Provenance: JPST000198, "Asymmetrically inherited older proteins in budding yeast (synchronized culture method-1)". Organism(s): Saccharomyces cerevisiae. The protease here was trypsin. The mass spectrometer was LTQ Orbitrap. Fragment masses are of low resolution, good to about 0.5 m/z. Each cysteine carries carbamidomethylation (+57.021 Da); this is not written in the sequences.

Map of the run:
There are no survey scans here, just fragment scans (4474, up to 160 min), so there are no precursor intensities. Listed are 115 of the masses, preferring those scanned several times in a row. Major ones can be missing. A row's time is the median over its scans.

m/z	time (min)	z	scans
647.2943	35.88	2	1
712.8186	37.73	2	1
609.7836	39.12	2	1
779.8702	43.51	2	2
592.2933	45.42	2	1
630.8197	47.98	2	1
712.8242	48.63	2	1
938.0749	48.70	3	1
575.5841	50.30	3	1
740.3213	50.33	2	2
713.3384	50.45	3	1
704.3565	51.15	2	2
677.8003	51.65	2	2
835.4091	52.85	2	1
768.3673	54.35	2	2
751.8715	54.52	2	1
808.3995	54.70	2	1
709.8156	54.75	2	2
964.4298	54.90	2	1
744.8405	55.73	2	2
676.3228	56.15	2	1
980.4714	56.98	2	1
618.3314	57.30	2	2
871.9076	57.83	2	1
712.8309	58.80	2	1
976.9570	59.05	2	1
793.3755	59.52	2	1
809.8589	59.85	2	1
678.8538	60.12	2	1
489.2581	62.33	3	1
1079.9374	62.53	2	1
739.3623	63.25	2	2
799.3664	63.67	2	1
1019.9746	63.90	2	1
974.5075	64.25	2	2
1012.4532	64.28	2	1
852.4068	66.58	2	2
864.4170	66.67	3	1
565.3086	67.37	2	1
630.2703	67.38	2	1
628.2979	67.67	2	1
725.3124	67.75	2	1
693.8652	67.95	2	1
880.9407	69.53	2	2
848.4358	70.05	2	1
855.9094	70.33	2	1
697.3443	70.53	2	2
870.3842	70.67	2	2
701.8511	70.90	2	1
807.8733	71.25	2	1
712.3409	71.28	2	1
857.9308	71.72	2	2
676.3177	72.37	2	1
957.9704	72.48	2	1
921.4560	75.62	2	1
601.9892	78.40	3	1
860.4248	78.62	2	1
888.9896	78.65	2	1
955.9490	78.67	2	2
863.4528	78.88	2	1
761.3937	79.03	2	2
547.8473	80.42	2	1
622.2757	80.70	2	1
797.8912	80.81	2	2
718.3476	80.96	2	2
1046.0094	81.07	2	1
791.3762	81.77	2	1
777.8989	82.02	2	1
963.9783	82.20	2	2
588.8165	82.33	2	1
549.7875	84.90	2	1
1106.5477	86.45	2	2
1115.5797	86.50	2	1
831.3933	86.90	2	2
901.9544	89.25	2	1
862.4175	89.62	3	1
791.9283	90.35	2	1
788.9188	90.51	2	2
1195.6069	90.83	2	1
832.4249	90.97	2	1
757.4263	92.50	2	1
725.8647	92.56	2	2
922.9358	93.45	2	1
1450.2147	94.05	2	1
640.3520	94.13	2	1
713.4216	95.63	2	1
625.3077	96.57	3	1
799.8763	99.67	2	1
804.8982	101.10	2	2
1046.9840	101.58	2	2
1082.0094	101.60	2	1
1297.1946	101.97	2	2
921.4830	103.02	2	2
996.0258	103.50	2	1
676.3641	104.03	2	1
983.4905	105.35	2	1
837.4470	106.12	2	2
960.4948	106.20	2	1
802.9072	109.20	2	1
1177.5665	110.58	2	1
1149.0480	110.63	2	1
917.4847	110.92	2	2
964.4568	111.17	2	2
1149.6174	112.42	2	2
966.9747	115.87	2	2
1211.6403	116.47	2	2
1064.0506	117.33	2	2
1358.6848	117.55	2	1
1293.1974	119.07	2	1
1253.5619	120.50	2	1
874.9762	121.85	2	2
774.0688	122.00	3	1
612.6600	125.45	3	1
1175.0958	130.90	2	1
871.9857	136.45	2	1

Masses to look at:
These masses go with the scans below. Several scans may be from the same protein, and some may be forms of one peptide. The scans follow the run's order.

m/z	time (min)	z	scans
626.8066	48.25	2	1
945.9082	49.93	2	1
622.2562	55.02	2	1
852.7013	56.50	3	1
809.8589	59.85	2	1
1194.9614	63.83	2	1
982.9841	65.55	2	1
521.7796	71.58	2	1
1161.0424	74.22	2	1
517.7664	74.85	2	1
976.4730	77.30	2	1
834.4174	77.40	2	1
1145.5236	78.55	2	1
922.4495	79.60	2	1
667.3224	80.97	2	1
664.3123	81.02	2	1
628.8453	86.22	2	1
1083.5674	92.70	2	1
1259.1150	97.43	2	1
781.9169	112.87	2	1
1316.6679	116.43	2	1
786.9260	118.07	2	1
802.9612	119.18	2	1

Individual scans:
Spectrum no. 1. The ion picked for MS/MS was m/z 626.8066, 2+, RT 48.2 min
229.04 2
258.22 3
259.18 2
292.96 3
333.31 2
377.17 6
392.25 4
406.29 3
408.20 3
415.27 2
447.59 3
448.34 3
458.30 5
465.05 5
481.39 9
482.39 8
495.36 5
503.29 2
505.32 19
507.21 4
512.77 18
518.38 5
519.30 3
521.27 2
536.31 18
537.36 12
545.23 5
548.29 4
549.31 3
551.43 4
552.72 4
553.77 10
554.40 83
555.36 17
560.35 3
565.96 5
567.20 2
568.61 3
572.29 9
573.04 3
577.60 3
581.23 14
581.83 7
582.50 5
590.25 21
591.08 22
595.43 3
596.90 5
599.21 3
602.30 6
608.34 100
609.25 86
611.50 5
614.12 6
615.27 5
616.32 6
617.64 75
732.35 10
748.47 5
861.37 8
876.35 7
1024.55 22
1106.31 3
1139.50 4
Peak identities: b2 at 229.04 | y3 at 377.17 | b3 at 392.25 | b4-18 at 503.29 | y5 at 505.32 | y9^2+ at 512.77 | b4 at 521.27 | b5-18 at 602.30 | y6-17 at 616.32 | precursor-18^2+ at 617.64 | y7 at 732.35 | y8 at 861.37 | b8 at 876.35 | y9 at 1024.55 | y10 at 1139.50
Candidates: {"IDYEVQGATEK": 0.99}
Source protein: Diphthine methyltransferase (RRT2, P38332)

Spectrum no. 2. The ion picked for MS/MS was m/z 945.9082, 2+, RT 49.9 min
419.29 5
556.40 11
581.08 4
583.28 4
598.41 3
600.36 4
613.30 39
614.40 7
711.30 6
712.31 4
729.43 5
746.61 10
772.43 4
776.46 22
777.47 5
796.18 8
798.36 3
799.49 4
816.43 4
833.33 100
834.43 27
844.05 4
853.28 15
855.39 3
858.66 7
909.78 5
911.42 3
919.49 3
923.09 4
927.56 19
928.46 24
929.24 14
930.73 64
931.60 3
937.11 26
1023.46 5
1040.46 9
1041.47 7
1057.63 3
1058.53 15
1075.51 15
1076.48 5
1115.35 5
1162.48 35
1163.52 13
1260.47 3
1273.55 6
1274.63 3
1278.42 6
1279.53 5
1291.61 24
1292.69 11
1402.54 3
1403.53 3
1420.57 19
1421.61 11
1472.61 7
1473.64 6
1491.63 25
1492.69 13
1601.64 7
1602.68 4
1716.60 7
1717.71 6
Peak identities: y3 at 419.29 | y4 at 556.40 | b6-17 at 583.28 | b6 at 600.36 | y5 at 613.30 | y5 iso1 at 614.40 | b7-18 at 711.30 | b7 at 729.43 | y13^2+ at 746.61 | y6 at 776.46 | y6 iso1 at 777.47 | b8-18 at 798.36 | y7 at 833.33 | y7 iso1 at 834.43 | y15^2+ at 853.28 | y8-18 or b9-17 at 928.46 | precursor-18^2+ at 937.11 | b10-18 at 1040.46 | y9-18 at 1057.63 | b10 at 1058.53 | y9 at 1075.51 | y9 iso1 at 1076.48 | y10 at 1162.48 | y10 iso1 at 1163.52 | b12-18 at 1260.47 | y11-18 at 1273.55 | y11 at 1291.61 | y11 iso1 at 1292.69 | y12-18 at 1402.54 | y12 at 1420.57 | y12 iso1 at 1421.61 | b14 at 1472.61 | y13 at 1491.63 | y13 iso1 at 1492.69 | b15 at 1601.64 | b15 iso1 at 1602.68 | b16 at 1716.60 | b16 iso1 at 1717.71
Candidates: {"GENVAEESEIGYGHEDR": 0.99}
Source protein: Myosin tail region-interacting protein MTI1 (BBC1, P47068)

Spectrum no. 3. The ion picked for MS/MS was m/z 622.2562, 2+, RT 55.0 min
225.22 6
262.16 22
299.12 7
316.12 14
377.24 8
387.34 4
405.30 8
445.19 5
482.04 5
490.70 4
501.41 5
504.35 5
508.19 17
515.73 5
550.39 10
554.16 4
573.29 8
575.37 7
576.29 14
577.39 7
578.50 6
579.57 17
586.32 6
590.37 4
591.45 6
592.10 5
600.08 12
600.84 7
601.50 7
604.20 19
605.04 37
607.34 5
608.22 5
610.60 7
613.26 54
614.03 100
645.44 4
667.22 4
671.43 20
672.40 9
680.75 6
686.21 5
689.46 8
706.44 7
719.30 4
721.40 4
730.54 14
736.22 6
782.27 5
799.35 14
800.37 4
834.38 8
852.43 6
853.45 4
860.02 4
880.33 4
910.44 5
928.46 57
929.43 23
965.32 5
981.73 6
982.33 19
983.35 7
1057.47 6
Peak identities: y2 at 262.16 | b2 at 316.12 | y3 at 377.24 | b3 at 445.19 | y4 at 508.19 | b4 at 573.29 | precursor-18^2+ at 613.26 | y5 at 671.43 | y5 iso1 at 672.40 | b5-17 at 719.30 | b5 at 736.22 | y6 at 799.35 | y6 iso1 at 800.37 | y7-18 at 910.44 | y7 at 928.46 | y7 iso1 at 929.43 | b7-17 at 965.32 | b7 at 982.33 | b7 iso1 at 983.35 | y8 at 1057.47
Candidates: {"WEEQYMDSR": 0.99}
Source protein: Ribonuclease H2 subunit A (RNH201, P53942)

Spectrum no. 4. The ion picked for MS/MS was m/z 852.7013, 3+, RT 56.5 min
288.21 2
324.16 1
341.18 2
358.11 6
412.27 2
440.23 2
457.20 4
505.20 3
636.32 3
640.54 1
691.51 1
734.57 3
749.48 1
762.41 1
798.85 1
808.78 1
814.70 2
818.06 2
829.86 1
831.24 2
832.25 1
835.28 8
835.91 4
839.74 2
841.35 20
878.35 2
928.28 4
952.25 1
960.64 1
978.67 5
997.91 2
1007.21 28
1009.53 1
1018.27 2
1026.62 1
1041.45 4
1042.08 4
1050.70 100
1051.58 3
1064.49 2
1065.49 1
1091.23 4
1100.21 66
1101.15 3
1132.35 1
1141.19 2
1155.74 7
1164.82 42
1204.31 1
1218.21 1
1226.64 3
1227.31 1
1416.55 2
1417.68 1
Peak identities: b3-17 at 341.18 | b3 at 358.11 | b4 at 457.20 | y5 at 505.20 | y6 at 636.32 | y14^2+ at 734.57 | y18^2+ at 978.67 | y19^2+ at 1007.21 | y20-18^2+ at 1041.45 | y20^2+ at 1050.70 | y10 at 1064.49 | y10 iso1 at 1065.49 | y21^2+ at 1100.21 | y22^2+ at 1164.82
Candidates: {"NNEVSGTEEESTSKGEEIMGGDEK": 0.99}
Source protein: Uncharacterized protein YFR016C (YFR016C, P43597)

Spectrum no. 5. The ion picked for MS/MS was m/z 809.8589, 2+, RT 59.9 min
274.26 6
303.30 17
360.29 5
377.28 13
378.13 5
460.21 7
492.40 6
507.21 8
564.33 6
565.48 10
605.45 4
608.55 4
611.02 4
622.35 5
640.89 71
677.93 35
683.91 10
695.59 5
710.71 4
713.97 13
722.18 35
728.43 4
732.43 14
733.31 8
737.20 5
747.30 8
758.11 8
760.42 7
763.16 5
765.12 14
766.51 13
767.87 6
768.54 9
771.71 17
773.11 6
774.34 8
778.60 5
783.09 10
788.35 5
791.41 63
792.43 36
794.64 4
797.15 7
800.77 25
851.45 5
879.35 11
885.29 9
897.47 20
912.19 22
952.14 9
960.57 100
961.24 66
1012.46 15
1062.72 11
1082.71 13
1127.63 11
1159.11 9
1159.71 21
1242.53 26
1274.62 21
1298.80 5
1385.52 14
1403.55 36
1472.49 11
Peak identities: y3-17 at 360.29 | y3 at 377.28 | b4 at 460.21 | y4 at 492.40 | y8^2+ at 507.21 | b9^2+ at 564.33 | y5 at 605.45 | b6 at 722.18 | y12^2+ at 766.51 | y6 at 768.54 | precursor-18^2+ at 800.77 | b7 at 851.45 | y7-18 at 879.35 | y7 at 897.47 | y8 at 1012.46 | b9 at 1127.63 | y9 at 1159.71 | b10 at 1242.53 | y10 at 1274.62 | y11-18 at 1385.52 | y11 at 1403.55 | b12 at 1472.49
Candidates: {"SKEDFDEYIDTEK": 0.99}
Source protein: Geranylgeranyl transferase type-1 subunit beta (CDC43, P18898)

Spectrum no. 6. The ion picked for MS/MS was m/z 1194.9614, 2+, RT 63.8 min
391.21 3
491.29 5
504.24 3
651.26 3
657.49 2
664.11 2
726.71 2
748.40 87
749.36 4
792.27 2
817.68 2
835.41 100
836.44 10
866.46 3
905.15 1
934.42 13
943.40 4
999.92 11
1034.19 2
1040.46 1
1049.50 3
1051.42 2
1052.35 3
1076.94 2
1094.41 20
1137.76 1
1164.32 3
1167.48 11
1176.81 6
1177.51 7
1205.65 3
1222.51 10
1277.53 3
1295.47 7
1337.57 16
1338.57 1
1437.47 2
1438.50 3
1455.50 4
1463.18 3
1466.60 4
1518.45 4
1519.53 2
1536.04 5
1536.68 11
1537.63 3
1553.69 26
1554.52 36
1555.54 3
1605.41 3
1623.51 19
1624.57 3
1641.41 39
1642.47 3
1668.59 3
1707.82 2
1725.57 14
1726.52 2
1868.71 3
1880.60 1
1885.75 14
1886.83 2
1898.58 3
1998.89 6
Peak identities: b3 at 391.21 | y4 at 491.29 | b4 at 504.24 | y5 at 651.26 | y6 at 748.40 | y6 iso1 at 749.36 | y7 at 835.41 | y8 at 934.42 | y16^2+ at 943.40 | y17^2+ at 999.92 | y18^2+ at 1049.50 | b9 at 1052.35 | y9 at 1094.41 | b10 at 1167.48 | y10-17 at 1205.65 | y10 at 1222.51 | b11-18 at 1277.53 | b11 at 1295.47 | y11 at 1337.57 | y11 iso1 at 1338.57 | b12-18 at 1437.47 | b12-17 at 1438.50 | b12 at 1455.50 | y12 at 1466.60 | b13-18 or y13-17 at 1536.68 | y13 at 1553.69 | b13 at 1554.52 | b13 iso1 at 1555.54 | b14-18 at 1623.51 | y14 at 1668.59 | y15 at 1725.57 | y15 iso1 at 1726.52 | y16-17 at 1868.71 | y16 at 1885.75 | y16 iso1 at 1886.83 | b16 at 1898.58 | y17 at 1998.89
Candidates: {"CMVICGDSEDQCVSPCGVCR": 0.99}
Source protein: Cytidine deaminase (CDD1, Q06549)

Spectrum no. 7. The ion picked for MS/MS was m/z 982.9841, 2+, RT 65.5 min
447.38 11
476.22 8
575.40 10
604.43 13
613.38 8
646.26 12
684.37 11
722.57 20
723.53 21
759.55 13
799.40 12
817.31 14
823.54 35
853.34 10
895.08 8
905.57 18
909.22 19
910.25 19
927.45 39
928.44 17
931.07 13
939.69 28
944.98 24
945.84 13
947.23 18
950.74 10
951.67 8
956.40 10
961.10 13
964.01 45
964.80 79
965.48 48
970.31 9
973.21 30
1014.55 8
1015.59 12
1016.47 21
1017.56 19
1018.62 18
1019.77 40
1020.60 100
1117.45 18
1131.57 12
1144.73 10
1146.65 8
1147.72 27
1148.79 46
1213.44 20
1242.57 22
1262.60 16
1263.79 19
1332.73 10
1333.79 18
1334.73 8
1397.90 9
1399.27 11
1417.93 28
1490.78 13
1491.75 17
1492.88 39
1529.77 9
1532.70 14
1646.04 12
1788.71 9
Peak identities: b7-18 at 613.38 | b8-18 at 684.37 | y6 at 723.53 | b9-18 at 799.40 | b9 at 817.31 | y8-18 at 905.57 | b10-18 at 927.45 | a11 at 1014.55 | y9 at 1020.60 | y10 at 1148.79 | b13 at 1242.57 | y11 at 1263.79 | y13-18 at 1417.93 | y14 at 1492.88
Candidates: {"GQATDGTADQPSILQEATR(+6)": 0.90}
Source protein: Histone chaperone RTT106 (RTT106, P40161)

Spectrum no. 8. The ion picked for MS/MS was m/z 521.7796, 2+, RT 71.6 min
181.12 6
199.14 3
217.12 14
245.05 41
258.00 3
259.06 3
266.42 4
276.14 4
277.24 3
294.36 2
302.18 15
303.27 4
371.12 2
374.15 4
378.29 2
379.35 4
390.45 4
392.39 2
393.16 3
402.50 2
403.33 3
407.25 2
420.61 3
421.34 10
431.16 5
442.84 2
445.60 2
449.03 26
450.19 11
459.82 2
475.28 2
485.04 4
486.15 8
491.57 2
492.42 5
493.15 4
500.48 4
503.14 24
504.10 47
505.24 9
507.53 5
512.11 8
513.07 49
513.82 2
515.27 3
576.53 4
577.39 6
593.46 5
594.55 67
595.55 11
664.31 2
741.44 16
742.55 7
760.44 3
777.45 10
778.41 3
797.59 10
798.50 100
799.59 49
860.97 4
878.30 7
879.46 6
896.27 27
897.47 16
Peak identities: no assignments
Candidates: unknown

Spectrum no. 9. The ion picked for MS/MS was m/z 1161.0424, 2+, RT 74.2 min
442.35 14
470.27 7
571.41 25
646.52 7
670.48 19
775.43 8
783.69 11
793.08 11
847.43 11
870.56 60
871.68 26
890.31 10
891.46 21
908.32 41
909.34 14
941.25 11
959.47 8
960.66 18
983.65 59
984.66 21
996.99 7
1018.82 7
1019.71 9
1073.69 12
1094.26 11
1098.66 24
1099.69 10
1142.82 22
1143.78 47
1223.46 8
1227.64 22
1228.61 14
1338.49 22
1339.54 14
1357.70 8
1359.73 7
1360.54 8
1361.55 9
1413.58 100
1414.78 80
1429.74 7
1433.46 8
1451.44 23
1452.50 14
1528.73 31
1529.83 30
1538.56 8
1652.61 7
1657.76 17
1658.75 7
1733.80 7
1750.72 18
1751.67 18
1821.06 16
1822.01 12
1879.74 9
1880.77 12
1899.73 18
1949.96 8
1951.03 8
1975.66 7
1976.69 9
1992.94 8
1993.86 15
Peak identities: y4 at 442.35 | y5 at 571.41 | y6 at 670.48 | b6-18 at 775.43 | y7 at 783.69 | b6 at 793.08 | y8 at 870.56 | y8 iso1 at 871.68 | b7-18 at 890.31 | b7-17 at 891.46 | b7 at 908.32 | b7 iso1 at 909.34 | y9 at 983.65 | y9 iso1 at 984.66 | b17^2+ at 996.99 | b9 at 1094.26 | y10 at 1098.66 | y10 iso1 at 1099.69 | b10 at 1223.46 | y11 at 1227.64 | y11 iso1 at 1228.61 | b11 at 1338.49 | b11 iso1 at 1339.54 | y13 at 1413.58 | y13 iso1 at 1414.78 | b12-18 at 1433.46 | b12 at 1451.44 | b12 iso1 at 1452.50 | y14 at 1528.73 | y14 iso1 at 1529.83 | b13 at 1538.56 | y15 at 1657.76 | y15 iso1 at 1658.75 | b15-17 at 1733.80 | b15 at 1750.72 | b15 iso1 at 1751.67 | y16 at 1821.06 | y16 iso1 at 1822.01 | b16 at 1879.74 | b16 iso1 at 1880.77 | y17 at 1949.96 | y17 iso1 at 1951.03 | b17-17 at 1975.66 | b17-17 iso1 at 1976.69 | b17 at 1992.94
Candidates: {"NKEEYEDGEEDISLVEIGPR": 0.99}
Source protein: Ribosome biogenesis protein BRX1 (BRX1, Q08235)

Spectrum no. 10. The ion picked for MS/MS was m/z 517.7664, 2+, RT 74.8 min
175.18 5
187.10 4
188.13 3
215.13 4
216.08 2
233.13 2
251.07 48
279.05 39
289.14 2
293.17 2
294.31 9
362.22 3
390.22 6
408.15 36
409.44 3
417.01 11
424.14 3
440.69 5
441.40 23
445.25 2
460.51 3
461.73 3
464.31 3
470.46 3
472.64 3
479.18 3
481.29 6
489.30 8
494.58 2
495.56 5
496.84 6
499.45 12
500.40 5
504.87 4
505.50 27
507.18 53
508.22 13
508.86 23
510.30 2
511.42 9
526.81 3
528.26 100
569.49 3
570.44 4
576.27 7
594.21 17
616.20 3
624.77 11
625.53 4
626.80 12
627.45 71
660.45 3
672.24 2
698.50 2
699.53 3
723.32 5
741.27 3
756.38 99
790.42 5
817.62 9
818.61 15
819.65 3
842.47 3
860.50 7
Peak identities: a2 at 251.07 | b2 at 279.05 | y2 at 294.31 | b3 at 408.15 | y3 at 441.40 | a4 at 479.18 | b4 at 507.18 | b4 iso1 at 508.22 | precursor-18^2+ at 508.86 | y4-18 at 510.30 | y4 at 528.26 | b5-18 at 576.27 | b5 at 594.21 | y5 at 627.45 | b6-18 at 723.32 | b6 at 741.27 | y6 at 756.38
Candidates: {"DYEVSFLR(+6)": 0.99}
Source protein: rRNA processing protein RCL1 (RCL1, Q08096)

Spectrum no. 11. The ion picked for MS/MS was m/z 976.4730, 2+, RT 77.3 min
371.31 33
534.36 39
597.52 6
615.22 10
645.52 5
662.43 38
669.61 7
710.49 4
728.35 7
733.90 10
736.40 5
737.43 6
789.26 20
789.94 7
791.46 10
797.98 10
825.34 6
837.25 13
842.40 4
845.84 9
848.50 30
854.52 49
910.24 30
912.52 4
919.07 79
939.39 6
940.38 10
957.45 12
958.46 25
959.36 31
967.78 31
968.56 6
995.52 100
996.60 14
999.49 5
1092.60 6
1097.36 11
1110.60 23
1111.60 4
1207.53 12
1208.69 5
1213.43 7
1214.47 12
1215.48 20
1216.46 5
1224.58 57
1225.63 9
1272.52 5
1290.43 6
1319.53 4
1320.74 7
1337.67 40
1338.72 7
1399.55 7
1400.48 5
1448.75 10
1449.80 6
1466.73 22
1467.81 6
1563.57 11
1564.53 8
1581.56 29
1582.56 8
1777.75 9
Peak identities: y3 at 371.31 | y4 at 534.36 | b5 at 615.22 | y5-17 at 645.52 | y5 at 662.43 | y11^2+ at 669.61 | b6-18 at 710.49 | b6 at 728.35 | y12^2+ at 733.90 | y6 at 791.46 | y13^2+ at 797.98 | b7-17 at 825.34 | b7 at 842.40 | y7 at 848.50 | y14^2+ at 854.52 | y15^2+ at 919.07 | b8-18 at 939.39 | b8-17 at 940.38 | b8 at 957.45 | precursor-18^2+ at 967.78 | y8 at 995.52 | y8 iso1 at 996.60 | y9-18 at 1092.60 | y9 at 1110.60 | y9 iso1 at 1111.60 | y10-17 at 1207.53 | y10-17 iso1 at 1208.69 | y10 at 1224.58 | y10 iso1 at 1225.63 | b11-18 at 1272.52 | y11-17 at 1320.74 | y11 at 1337.67 | y11 iso1 at 1338.72 | y12-18 at 1448.75 | y12 at 1466.73 | y12 iso1 at 1467.81 | b15 at 1777.75
Candidates: {"DELQELNDFGEKYPVR": 0.99}
Source protein: D-arabinose dehydrogenase [NAD(P)+] heavy chain (ARA1, P38115)

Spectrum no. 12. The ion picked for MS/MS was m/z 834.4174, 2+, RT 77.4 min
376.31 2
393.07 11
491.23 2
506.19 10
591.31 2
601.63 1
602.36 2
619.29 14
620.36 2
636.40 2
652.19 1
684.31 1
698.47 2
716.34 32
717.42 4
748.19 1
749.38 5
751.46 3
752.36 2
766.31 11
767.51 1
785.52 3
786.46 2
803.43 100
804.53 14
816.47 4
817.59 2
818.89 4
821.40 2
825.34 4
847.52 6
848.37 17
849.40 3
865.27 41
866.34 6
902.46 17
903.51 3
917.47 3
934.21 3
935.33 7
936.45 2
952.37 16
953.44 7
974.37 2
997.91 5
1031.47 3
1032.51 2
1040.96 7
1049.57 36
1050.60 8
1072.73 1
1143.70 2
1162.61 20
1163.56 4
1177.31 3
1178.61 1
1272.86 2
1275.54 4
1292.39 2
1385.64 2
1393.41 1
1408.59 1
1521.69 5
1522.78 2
Peak identities: y3 at 376.31 | b3 at 393.07 | y4 at 491.23 | b4 at 506.19 | y5 or b5 at 619.29 | y6-18 at 698.47 | y6 at 716.34 | y6 iso1 at 717.42 | b6-17 at 749.38 | b6 at 766.31 | y7 at 803.43 | y7 iso1 at 804.53 | precursor-18^2+ at 825.34 | b7-18 at 847.52 | b7-17 at 848.37 | b7-17 iso1 at 849.40 | b7 at 865.27 | b7 iso1 at 866.34 | y8 at 902.46 | y8 iso1 at 903.51 | b8 at 952.37 | b8 iso1 at 953.44 | y9 at 1049.57 | y9 iso1 at 1050.60 | y10 at 1162.61 | y10 iso1 at 1163.56 | b11-17 at 1275.54 | b13 at 1521.69 | b13 iso1 at 1522.78
Candidates: {"NDYIIFVSPQDTQK": 0.99}
Source protein: Pyridoxamine 5'-phosphate oxidase homolog (YPR172W, Q06608)

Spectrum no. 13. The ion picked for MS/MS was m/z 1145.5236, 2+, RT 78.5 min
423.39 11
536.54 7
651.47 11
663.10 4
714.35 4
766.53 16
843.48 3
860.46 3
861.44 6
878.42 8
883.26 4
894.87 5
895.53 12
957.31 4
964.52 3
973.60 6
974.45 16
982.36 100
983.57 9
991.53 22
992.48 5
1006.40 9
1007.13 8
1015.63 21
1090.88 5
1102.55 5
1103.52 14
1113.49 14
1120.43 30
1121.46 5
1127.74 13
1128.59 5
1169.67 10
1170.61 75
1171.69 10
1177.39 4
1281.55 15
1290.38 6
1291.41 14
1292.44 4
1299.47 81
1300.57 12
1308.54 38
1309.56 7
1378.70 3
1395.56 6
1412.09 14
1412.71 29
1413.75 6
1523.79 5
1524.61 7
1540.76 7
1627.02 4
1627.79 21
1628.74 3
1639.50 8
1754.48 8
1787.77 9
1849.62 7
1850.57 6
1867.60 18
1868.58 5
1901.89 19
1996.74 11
Peak identities: y3 at 423.39 | y4 at 536.54 | y5 at 651.47 | b5 at 663.10 | y6 at 766.53 | b7-18 at 860.46 | b7-17 at 861.44 | b7 at 878.42 | y7 at 895.53 | y8-18 at 964.52 | b8-18 at 973.60 | b8-17 at 974.45 | y8 at 982.36 | b8 at 991.53 | b8 iso1 at 992.48 | y17^2+ at 1015.63 | b9-18 at 1102.55 | b9-17 at 1103.52 | y9 at 1113.49 | b9 at 1120.43 | b9 iso1 at 1121.46 | y10 at 1170.61 | y10 iso1 at 1171.69 | b10 at 1177.39 | y11-18 at 1281.55 | b11-17 at 1291.41 | b11-17 iso1 at 1292.44 | y11 at 1299.47 | y11 iso1 at 1300.57 | b11 at 1308.54 | b11 iso1 at 1309.56 | b12-17 at 1378.70 | b12 at 1395.56 | y12 at 1412.71 | y12 iso1 at 1413.75 | y13-17 at 1523.79 | b13 at 1524.61 | y13 at 1540.76 | y14 at 1627.79 | y14 iso1 at 1628.74 | b14 at 1639.50 | y15 at 1787.77 | b16-18 at 1849.62 | b16-18 iso1 at 1850.57 | b16 at 1867.60 | b16 iso1 at 1868.58 | y16 at 1901.89 | b17 at 1996.74
Candidates: {"FIQNCSQIEGMSEDDIELR(+6)": 0.99}
Source protein: Importin subunit beta-4 (KAP123, P40069)

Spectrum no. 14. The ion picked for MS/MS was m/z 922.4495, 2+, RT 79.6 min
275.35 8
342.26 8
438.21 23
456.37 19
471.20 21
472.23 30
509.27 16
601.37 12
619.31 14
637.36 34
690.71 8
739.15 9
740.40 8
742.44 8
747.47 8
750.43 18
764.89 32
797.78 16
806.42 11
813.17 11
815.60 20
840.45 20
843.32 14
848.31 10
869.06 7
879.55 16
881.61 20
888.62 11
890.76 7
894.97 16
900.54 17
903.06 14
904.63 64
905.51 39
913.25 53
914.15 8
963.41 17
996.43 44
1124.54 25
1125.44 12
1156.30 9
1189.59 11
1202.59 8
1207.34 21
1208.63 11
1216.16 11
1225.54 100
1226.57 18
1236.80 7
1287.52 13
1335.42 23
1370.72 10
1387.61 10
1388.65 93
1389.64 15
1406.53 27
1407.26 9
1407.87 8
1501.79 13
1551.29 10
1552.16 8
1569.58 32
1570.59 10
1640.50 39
Peak identities: y3 at 275.35 | y4 or b4-18 at 438.21 | b4 at 456.37 | y5 at 509.27 | b5-18 at 601.37 | b5 at 619.31 | y6 at 637.36 | y13-18^2+ at 742.44 | y7 at 750.43 | y14^2+ at 815.60 | b7 at 848.31 | y8 at 881.61 | precursor-18^2+ at 913.25 | b8 at 963.41 | y9 at 996.43 | y10 at 1124.54 | y10 iso1 at 1125.44 | b10-18 at 1189.59 | y11-17 at 1208.63 | y11 at 1225.54 | y11 iso1 at 1226.57 | b11 at 1335.42 | y12 at 1388.65 | b12 at 1406.53 | y13 at 1501.79 | b13 at 1569.58 | b13 iso1 at 1570.59 | b14 at 1640.50
Candidates: {"VDQLYTQDMIQAYAGK": 0.99}
Source protein: Myosin-2 (MYO2, P19524)

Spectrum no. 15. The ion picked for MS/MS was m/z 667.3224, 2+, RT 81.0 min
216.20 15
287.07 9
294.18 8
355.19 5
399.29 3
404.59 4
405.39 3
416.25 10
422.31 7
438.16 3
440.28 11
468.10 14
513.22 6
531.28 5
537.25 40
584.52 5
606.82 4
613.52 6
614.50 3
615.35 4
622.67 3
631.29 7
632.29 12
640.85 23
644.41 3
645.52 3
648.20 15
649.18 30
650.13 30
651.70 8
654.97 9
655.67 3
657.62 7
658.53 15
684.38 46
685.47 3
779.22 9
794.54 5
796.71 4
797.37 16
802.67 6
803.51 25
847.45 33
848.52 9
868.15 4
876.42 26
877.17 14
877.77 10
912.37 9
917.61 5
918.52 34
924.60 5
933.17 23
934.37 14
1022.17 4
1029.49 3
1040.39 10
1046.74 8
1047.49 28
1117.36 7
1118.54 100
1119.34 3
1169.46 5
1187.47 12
Peak identities: b2 at 216.20 | b3 at 287.07 | b4-17 at 399.29 | b4 at 416.25 | b5-18 at 513.22 | b5 at 531.28 | b6 at 644.41 | precursor-18^2+ at 658.53 | y6 at 803.51 | y7 at 918.52 | y8-18 at 1029.49 | y8 at 1047.49 | y9 at 1118.54
Candidates: {"SQAEDLFDQFK(+6)": 0.99}
Source protein: ADP-ribosylation factor GTPase-activating protein GLO3 (GLO3, P38682)

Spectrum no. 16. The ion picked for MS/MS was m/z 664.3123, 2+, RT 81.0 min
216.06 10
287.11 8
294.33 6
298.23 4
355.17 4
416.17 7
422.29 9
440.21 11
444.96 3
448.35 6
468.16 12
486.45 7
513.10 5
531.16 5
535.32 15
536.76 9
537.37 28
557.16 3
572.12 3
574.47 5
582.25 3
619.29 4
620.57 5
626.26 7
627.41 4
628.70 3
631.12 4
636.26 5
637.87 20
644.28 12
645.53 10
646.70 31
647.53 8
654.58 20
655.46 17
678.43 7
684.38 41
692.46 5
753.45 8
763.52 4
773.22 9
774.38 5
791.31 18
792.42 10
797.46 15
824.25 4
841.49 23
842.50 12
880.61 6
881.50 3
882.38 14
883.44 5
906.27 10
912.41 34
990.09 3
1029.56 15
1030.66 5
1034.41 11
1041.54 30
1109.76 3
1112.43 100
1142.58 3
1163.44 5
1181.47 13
Relative to scan 15, the neutral mass is about 6.02 Da lighter. The peaks in common include that scan's b2, b3, b4, b5 and b6. Moved by the same mass: scan 15's y6 to 797.46, y7 to 912.41, y8 to 1041.54, y9 to 1112.43.
Peak identities: b2 at 216.06 | b3 at 287.11 | b4 at 416.17 | y3 at 422.29 | b5-18 at 513.10 | b5 at 531.16 | y4 at 537.37 | b6-18 at 626.26 | b6-18 iso1 at 627.41 | b6 at 644.28 | y5 at 684.38 | b7-18 at 773.22 | b7 at 791.31 | b7 iso1 at 792.42 | y6 at 797.46 | b8 at 906.27 | y7 at 912.41 | b9 at 1034.41 | y8 at 1041.54 | y9 at 1112.43 | b10-18 at 1163.44 | b10 at 1181.47
Candidates: {"SQAEDLFDQFK": 0.99}
Source protein: ADP-ribosylation factor GTPase-activating protein GLO3 (GLO3, P38682)

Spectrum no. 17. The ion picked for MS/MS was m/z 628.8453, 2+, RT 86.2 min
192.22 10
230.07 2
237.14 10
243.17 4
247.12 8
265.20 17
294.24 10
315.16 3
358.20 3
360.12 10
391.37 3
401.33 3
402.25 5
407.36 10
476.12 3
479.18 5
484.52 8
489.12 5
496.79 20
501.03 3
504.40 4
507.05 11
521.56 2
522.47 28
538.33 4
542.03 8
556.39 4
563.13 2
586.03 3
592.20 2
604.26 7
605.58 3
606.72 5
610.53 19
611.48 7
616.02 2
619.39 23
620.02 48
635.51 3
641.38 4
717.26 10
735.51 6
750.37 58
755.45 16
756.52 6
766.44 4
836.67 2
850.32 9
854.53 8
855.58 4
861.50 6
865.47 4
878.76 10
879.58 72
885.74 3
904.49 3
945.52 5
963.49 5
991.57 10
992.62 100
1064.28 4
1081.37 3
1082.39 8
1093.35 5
Peak identities: a2 at 237.14 | b2-18 at 247.12 | b2 at 265.20 | y2 at 294.24 | b3-18 at 360.12 | y3 at 407.36 | y8^2+ at 496.79 | y4-18 at 504.40 | y4 at 522.47 | b5-18 at 604.26 | precursor-18^2+ at 620.02 | y5 at 635.51 | b6 at 735.51 | y6 at 750.37 | b7 at 850.32 | y7-18 at 861.50 | y7 at 879.58 | b8-18 at 945.52 | b8 at 963.49 | y8 at 992.62
Candidates: {"YTIEDIDILR(+6)": 0.99}
Source protein: Myosin-2 (MYO2, P19524)

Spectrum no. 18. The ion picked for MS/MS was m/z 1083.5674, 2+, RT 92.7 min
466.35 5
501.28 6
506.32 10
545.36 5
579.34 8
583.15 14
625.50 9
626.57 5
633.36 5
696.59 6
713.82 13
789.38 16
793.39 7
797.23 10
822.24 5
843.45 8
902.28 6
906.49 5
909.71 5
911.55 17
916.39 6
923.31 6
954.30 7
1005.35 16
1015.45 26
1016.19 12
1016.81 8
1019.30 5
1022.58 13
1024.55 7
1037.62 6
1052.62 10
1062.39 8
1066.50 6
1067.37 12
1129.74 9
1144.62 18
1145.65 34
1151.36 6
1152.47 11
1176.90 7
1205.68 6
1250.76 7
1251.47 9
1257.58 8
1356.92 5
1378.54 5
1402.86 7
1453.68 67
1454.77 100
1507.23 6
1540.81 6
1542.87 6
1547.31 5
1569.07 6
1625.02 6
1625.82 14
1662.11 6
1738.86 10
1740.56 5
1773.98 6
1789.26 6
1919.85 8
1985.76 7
Peak identities: y10-18 at 1250.76 | b13 at 1251.47 | y12-18 at 1378.54 | y13 at 1453.68 | y14 at 1540.81 | b17-18 at 1773.98
Candidates: {"EGNVLISGGADHTVRVWDLK": 0.90}
Source protein: SAGA complex/transcription factor TFIID complex subunit TAF5 (TAF5, P38129)

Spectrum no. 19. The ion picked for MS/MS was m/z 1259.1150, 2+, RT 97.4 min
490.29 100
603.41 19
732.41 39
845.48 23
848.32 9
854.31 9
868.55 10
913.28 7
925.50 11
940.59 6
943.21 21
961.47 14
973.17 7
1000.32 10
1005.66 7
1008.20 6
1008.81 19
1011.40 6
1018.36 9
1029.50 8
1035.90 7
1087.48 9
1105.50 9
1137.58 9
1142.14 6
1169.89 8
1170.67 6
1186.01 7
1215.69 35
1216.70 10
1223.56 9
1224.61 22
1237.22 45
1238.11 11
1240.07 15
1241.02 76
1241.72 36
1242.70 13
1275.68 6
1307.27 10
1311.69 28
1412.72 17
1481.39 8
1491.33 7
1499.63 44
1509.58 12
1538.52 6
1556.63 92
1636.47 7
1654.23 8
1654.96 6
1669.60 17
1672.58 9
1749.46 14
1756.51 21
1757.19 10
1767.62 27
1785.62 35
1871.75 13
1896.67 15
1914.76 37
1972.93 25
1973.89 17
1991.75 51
Peak identities: y4 at 490.29 | y5 at 603.41 | y6 at 732.41 | y7 at 845.48 | b9 at 848.32 | b10-18 at 943.21 | b10 at 961.47 | b11-18 at 1000.32 | y8 at 1008.81 | b11 at 1018.36 | b12-18 at 1087.48 | b12 at 1105.50 | y9 at 1137.58 | y23^2+ at 1223.56 | y10 at 1224.61 | b14-18 at 1275.68 | y11 at 1311.69 | y12 at 1412.72 | y13 at 1499.63 | b16 at 1509.58 | y14 at 1556.63 | y15 at 1669.60 | b17 at 1672.58 | b18-18 at 1767.62 | b18 at 1785.62 | y17 at 1871.75 | b19-18 at 1896.67 | b19 at 1914.76 | y18 at 1972.93 | y18 iso1 at 1973.89
Candidates: {"ASATDVTDSLGSTSSEYIEIPFVK": 0.99}
Source protein: Choline kinase (CKI1, P20485)

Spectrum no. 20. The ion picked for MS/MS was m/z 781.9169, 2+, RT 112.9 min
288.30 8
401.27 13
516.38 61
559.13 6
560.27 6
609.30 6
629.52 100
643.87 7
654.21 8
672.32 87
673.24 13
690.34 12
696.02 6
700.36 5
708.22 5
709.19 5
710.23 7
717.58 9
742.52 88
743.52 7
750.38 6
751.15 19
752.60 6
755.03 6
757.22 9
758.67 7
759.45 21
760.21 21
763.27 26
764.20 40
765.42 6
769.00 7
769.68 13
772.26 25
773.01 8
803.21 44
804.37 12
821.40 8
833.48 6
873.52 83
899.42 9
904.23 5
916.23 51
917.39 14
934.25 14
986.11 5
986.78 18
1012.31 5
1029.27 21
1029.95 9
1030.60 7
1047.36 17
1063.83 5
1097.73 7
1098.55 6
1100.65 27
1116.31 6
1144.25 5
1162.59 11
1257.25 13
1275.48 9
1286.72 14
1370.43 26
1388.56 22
Peak identities: y2 at 288.30 | y3 at 401.27 | y4 at 516.38 | b5-18 at 559.13 | b5-17 at 560.27 | y5 at 629.52 | y11^2+ at 643.87 | b6-18 at 672.32 | b6 at 690.34 | y12^2+ at 717.58 | y6 at 742.52 | y6 iso1 at 743.52 | b7-18 at 803.21 | b7 at 821.40 | y7 at 873.52 | b8 at 934.25 | y8 at 986.78 | b9-17 at 1030.60 | b9 at 1047.36 | y9 at 1100.65 | b10 at 1162.59 | b11 at 1275.48 | y11 at 1286.72 | b12 at 1388.56
Candidates: {"EFGENLMILDLIR": 0.99}
Source protein: Aminodeoxychorismate synthase (ABZ1, P37254)

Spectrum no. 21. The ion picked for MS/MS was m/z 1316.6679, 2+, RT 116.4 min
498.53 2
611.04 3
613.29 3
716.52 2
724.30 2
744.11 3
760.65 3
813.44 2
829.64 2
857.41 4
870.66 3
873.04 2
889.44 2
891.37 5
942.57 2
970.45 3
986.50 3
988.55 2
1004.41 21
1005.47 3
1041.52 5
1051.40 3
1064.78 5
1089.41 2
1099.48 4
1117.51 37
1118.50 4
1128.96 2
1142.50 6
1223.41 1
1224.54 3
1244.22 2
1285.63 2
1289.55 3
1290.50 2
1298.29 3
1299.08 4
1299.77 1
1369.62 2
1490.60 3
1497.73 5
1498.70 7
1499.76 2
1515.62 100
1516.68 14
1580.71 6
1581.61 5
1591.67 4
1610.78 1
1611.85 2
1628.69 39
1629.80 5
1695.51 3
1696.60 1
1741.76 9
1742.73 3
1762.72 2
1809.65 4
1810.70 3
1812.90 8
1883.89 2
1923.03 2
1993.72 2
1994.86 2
Peak identities: y7 at 813.44 | b8 at 891.37 | b9-18 at 986.50 | b9 at 1004.41 | b9 iso1 at 1005.47 | y10 at 1041.52 | b10-18 at 1099.48 | b10 at 1117.51 | b10 iso1 at 1118.50 | y11 at 1142.50 | y12 at 1289.55 | y12 iso1 at 1290.50 | b13 at 1490.60 | y14-18 at 1497.73 | y14-17 at 1498.70 | y14-17 iso1 at 1499.76 | y14 at 1515.62 | y14 iso1 at 1516.68 | b14 at 1591.67 | y15-18 at 1610.78 | y15-17 at 1611.85 | y15 at 1628.69 | y15 iso1 at 1629.80 | y16 at 1741.76 | y16 iso1 at 1742.73 | y17 at 1812.90
Candidates: {"FIDEPFAAILPEFTGNGPNLDNLK": 0.99}
Source protein: D-arabinose dehydrogenase [NAD(P)+] heavy chain (ARA1, P38115)

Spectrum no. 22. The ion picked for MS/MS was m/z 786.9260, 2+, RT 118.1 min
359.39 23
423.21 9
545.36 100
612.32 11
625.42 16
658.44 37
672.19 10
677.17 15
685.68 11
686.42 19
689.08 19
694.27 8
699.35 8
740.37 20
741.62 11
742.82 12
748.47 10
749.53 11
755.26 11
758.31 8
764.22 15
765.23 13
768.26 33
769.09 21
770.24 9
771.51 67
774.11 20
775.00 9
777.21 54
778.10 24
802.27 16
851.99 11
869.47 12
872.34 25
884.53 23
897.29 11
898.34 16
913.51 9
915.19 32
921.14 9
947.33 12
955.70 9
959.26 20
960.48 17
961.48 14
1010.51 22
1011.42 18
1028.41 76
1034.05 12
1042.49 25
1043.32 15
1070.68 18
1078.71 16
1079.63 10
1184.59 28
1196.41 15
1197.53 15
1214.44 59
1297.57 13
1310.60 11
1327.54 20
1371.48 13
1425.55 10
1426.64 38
Peak identities: y3 at 359.39 | y4 at 545.36 | y5 at 658.44 | b6-17 at 672.19 | b6 at 689.08 | y6 at 771.51 | b7 at 802.27 | y7 at 884.53 | b8-18 at 897.29 | b8-17 at 898.34 | b8 at 915.19 | y8 at 955.70 | b9-18 at 1010.51 | b9 at 1028.41 | y9 at 1070.68 | y10 at 1184.59 | b10-18 at 1196.41 | b10-17 at 1197.53 | b10 at 1214.44 | y11 at 1297.57 | b11-17 at 1310.60 | b11 at 1327.54 | b12 at 1426.64
Candidates: {"DCLNDALLLWIVK": 0.99}
Source protein: Protein-lysine N-methyltransferase EFM1 (EFM1, P38732)

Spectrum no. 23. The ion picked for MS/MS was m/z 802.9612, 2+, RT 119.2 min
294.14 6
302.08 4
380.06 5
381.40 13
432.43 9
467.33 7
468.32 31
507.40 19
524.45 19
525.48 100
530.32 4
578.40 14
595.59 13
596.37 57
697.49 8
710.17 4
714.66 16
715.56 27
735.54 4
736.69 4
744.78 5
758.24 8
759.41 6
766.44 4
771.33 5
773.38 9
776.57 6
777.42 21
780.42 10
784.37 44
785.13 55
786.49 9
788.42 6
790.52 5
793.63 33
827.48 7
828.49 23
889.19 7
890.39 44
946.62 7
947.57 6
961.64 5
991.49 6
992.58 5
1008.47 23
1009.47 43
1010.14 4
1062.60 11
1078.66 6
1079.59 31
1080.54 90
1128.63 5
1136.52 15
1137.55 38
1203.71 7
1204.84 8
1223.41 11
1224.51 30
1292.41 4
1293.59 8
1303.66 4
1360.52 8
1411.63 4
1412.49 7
Peak identities: y2 at 294.14 | y3 at 381.40 | y4 at 468.32 | y5-18 at 507.40 | y5 at 525.48 | b5 at 578.40 | y7 at 786.49 | precursor-18^2+ at 793.63 | b9-18 at 1062.60 | b9 at 1080.54 | b10 at 1137.55 | b11 at 1224.51 | b12-18 at 1293.59
Candidates: {"SYIVDLQVR(+6)GSSLR(+6)": 0.98}
Source protein: Pachytene checkpoint protein 2 (PCH2, P38126)

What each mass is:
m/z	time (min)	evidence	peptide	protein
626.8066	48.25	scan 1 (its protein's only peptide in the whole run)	IDYEVQGATEK	RRT2 (rests on one peptide)
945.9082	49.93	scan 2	GENVAEESEIGYGHEDR	BBC1
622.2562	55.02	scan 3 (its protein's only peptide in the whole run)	WEEQYMDSR	RNH201 (rests on one peptide)
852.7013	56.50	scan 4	NNEVSGTEEESTSKGEEIMGGDEK	YFR016C
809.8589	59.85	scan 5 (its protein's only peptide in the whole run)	SKEDFDEYIDTEK	CDC43 (rests on one peptide)
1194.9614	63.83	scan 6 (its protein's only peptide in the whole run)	CMVICGDSEDQCVSPCGVCR	CDD1 (rests on one peptide)
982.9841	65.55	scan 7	GQATDGTADQPSILQEATR(+6)	RTT106
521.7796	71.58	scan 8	unknown	-
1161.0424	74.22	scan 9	NKEEYEDGEEDISLVEIGPR	BRX1
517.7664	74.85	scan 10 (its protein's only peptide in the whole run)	DYEVSFLR(+6)	RCL1 (rests on one peptide)
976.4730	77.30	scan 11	DELQELNDFGEKYPVR	ARA1
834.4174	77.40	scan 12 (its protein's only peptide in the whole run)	NDYIIFVSPQDTQK	YPR172W (rests on one peptide)
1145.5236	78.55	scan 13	FIQNCSQIEGMSEDDIELR(+6)	KAP123
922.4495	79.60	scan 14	VDQLYTQDMIQAYAGK	MYO2
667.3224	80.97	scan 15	SQAEDLFDQFK(+6)	GLO3
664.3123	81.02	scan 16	SQAEDLFDQFK	GLO3
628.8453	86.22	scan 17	YTIEDIDILR(+6)	MYO2
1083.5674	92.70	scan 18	EGNVLISGGADHTVRVWDLK	TAF5
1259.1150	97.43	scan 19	ASATDVTDSLGSTSSEYIEIPFVK	CKI1
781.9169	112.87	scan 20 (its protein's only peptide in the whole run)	EFGENLMILDLIR	ABZ1 (rests on one peptide)
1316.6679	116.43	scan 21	FIDEPFAAILPEFTGNGPNLDNLK	ARA1
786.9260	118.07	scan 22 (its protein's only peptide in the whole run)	DCLNDALLLWIVK	EFM1 (rests on one peptide)
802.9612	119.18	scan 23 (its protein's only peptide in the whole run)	SYIVDLQVR(+6)GSSLR(+6)	PCH2 (rests on one peptide)

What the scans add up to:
- Scans 11 and 21: 2 peptides of D-arabinose dehydrogenase [NAD(P)+] heavy chain (ARA1, P38115). These scans cover residues 304-343 of its 344 residues.
- Scans 14 and 17: 2 peptides of Myosin-2 (MYO2, P19524). These scans cover residues 116-131 and 1451-1460 of its 1574 residues.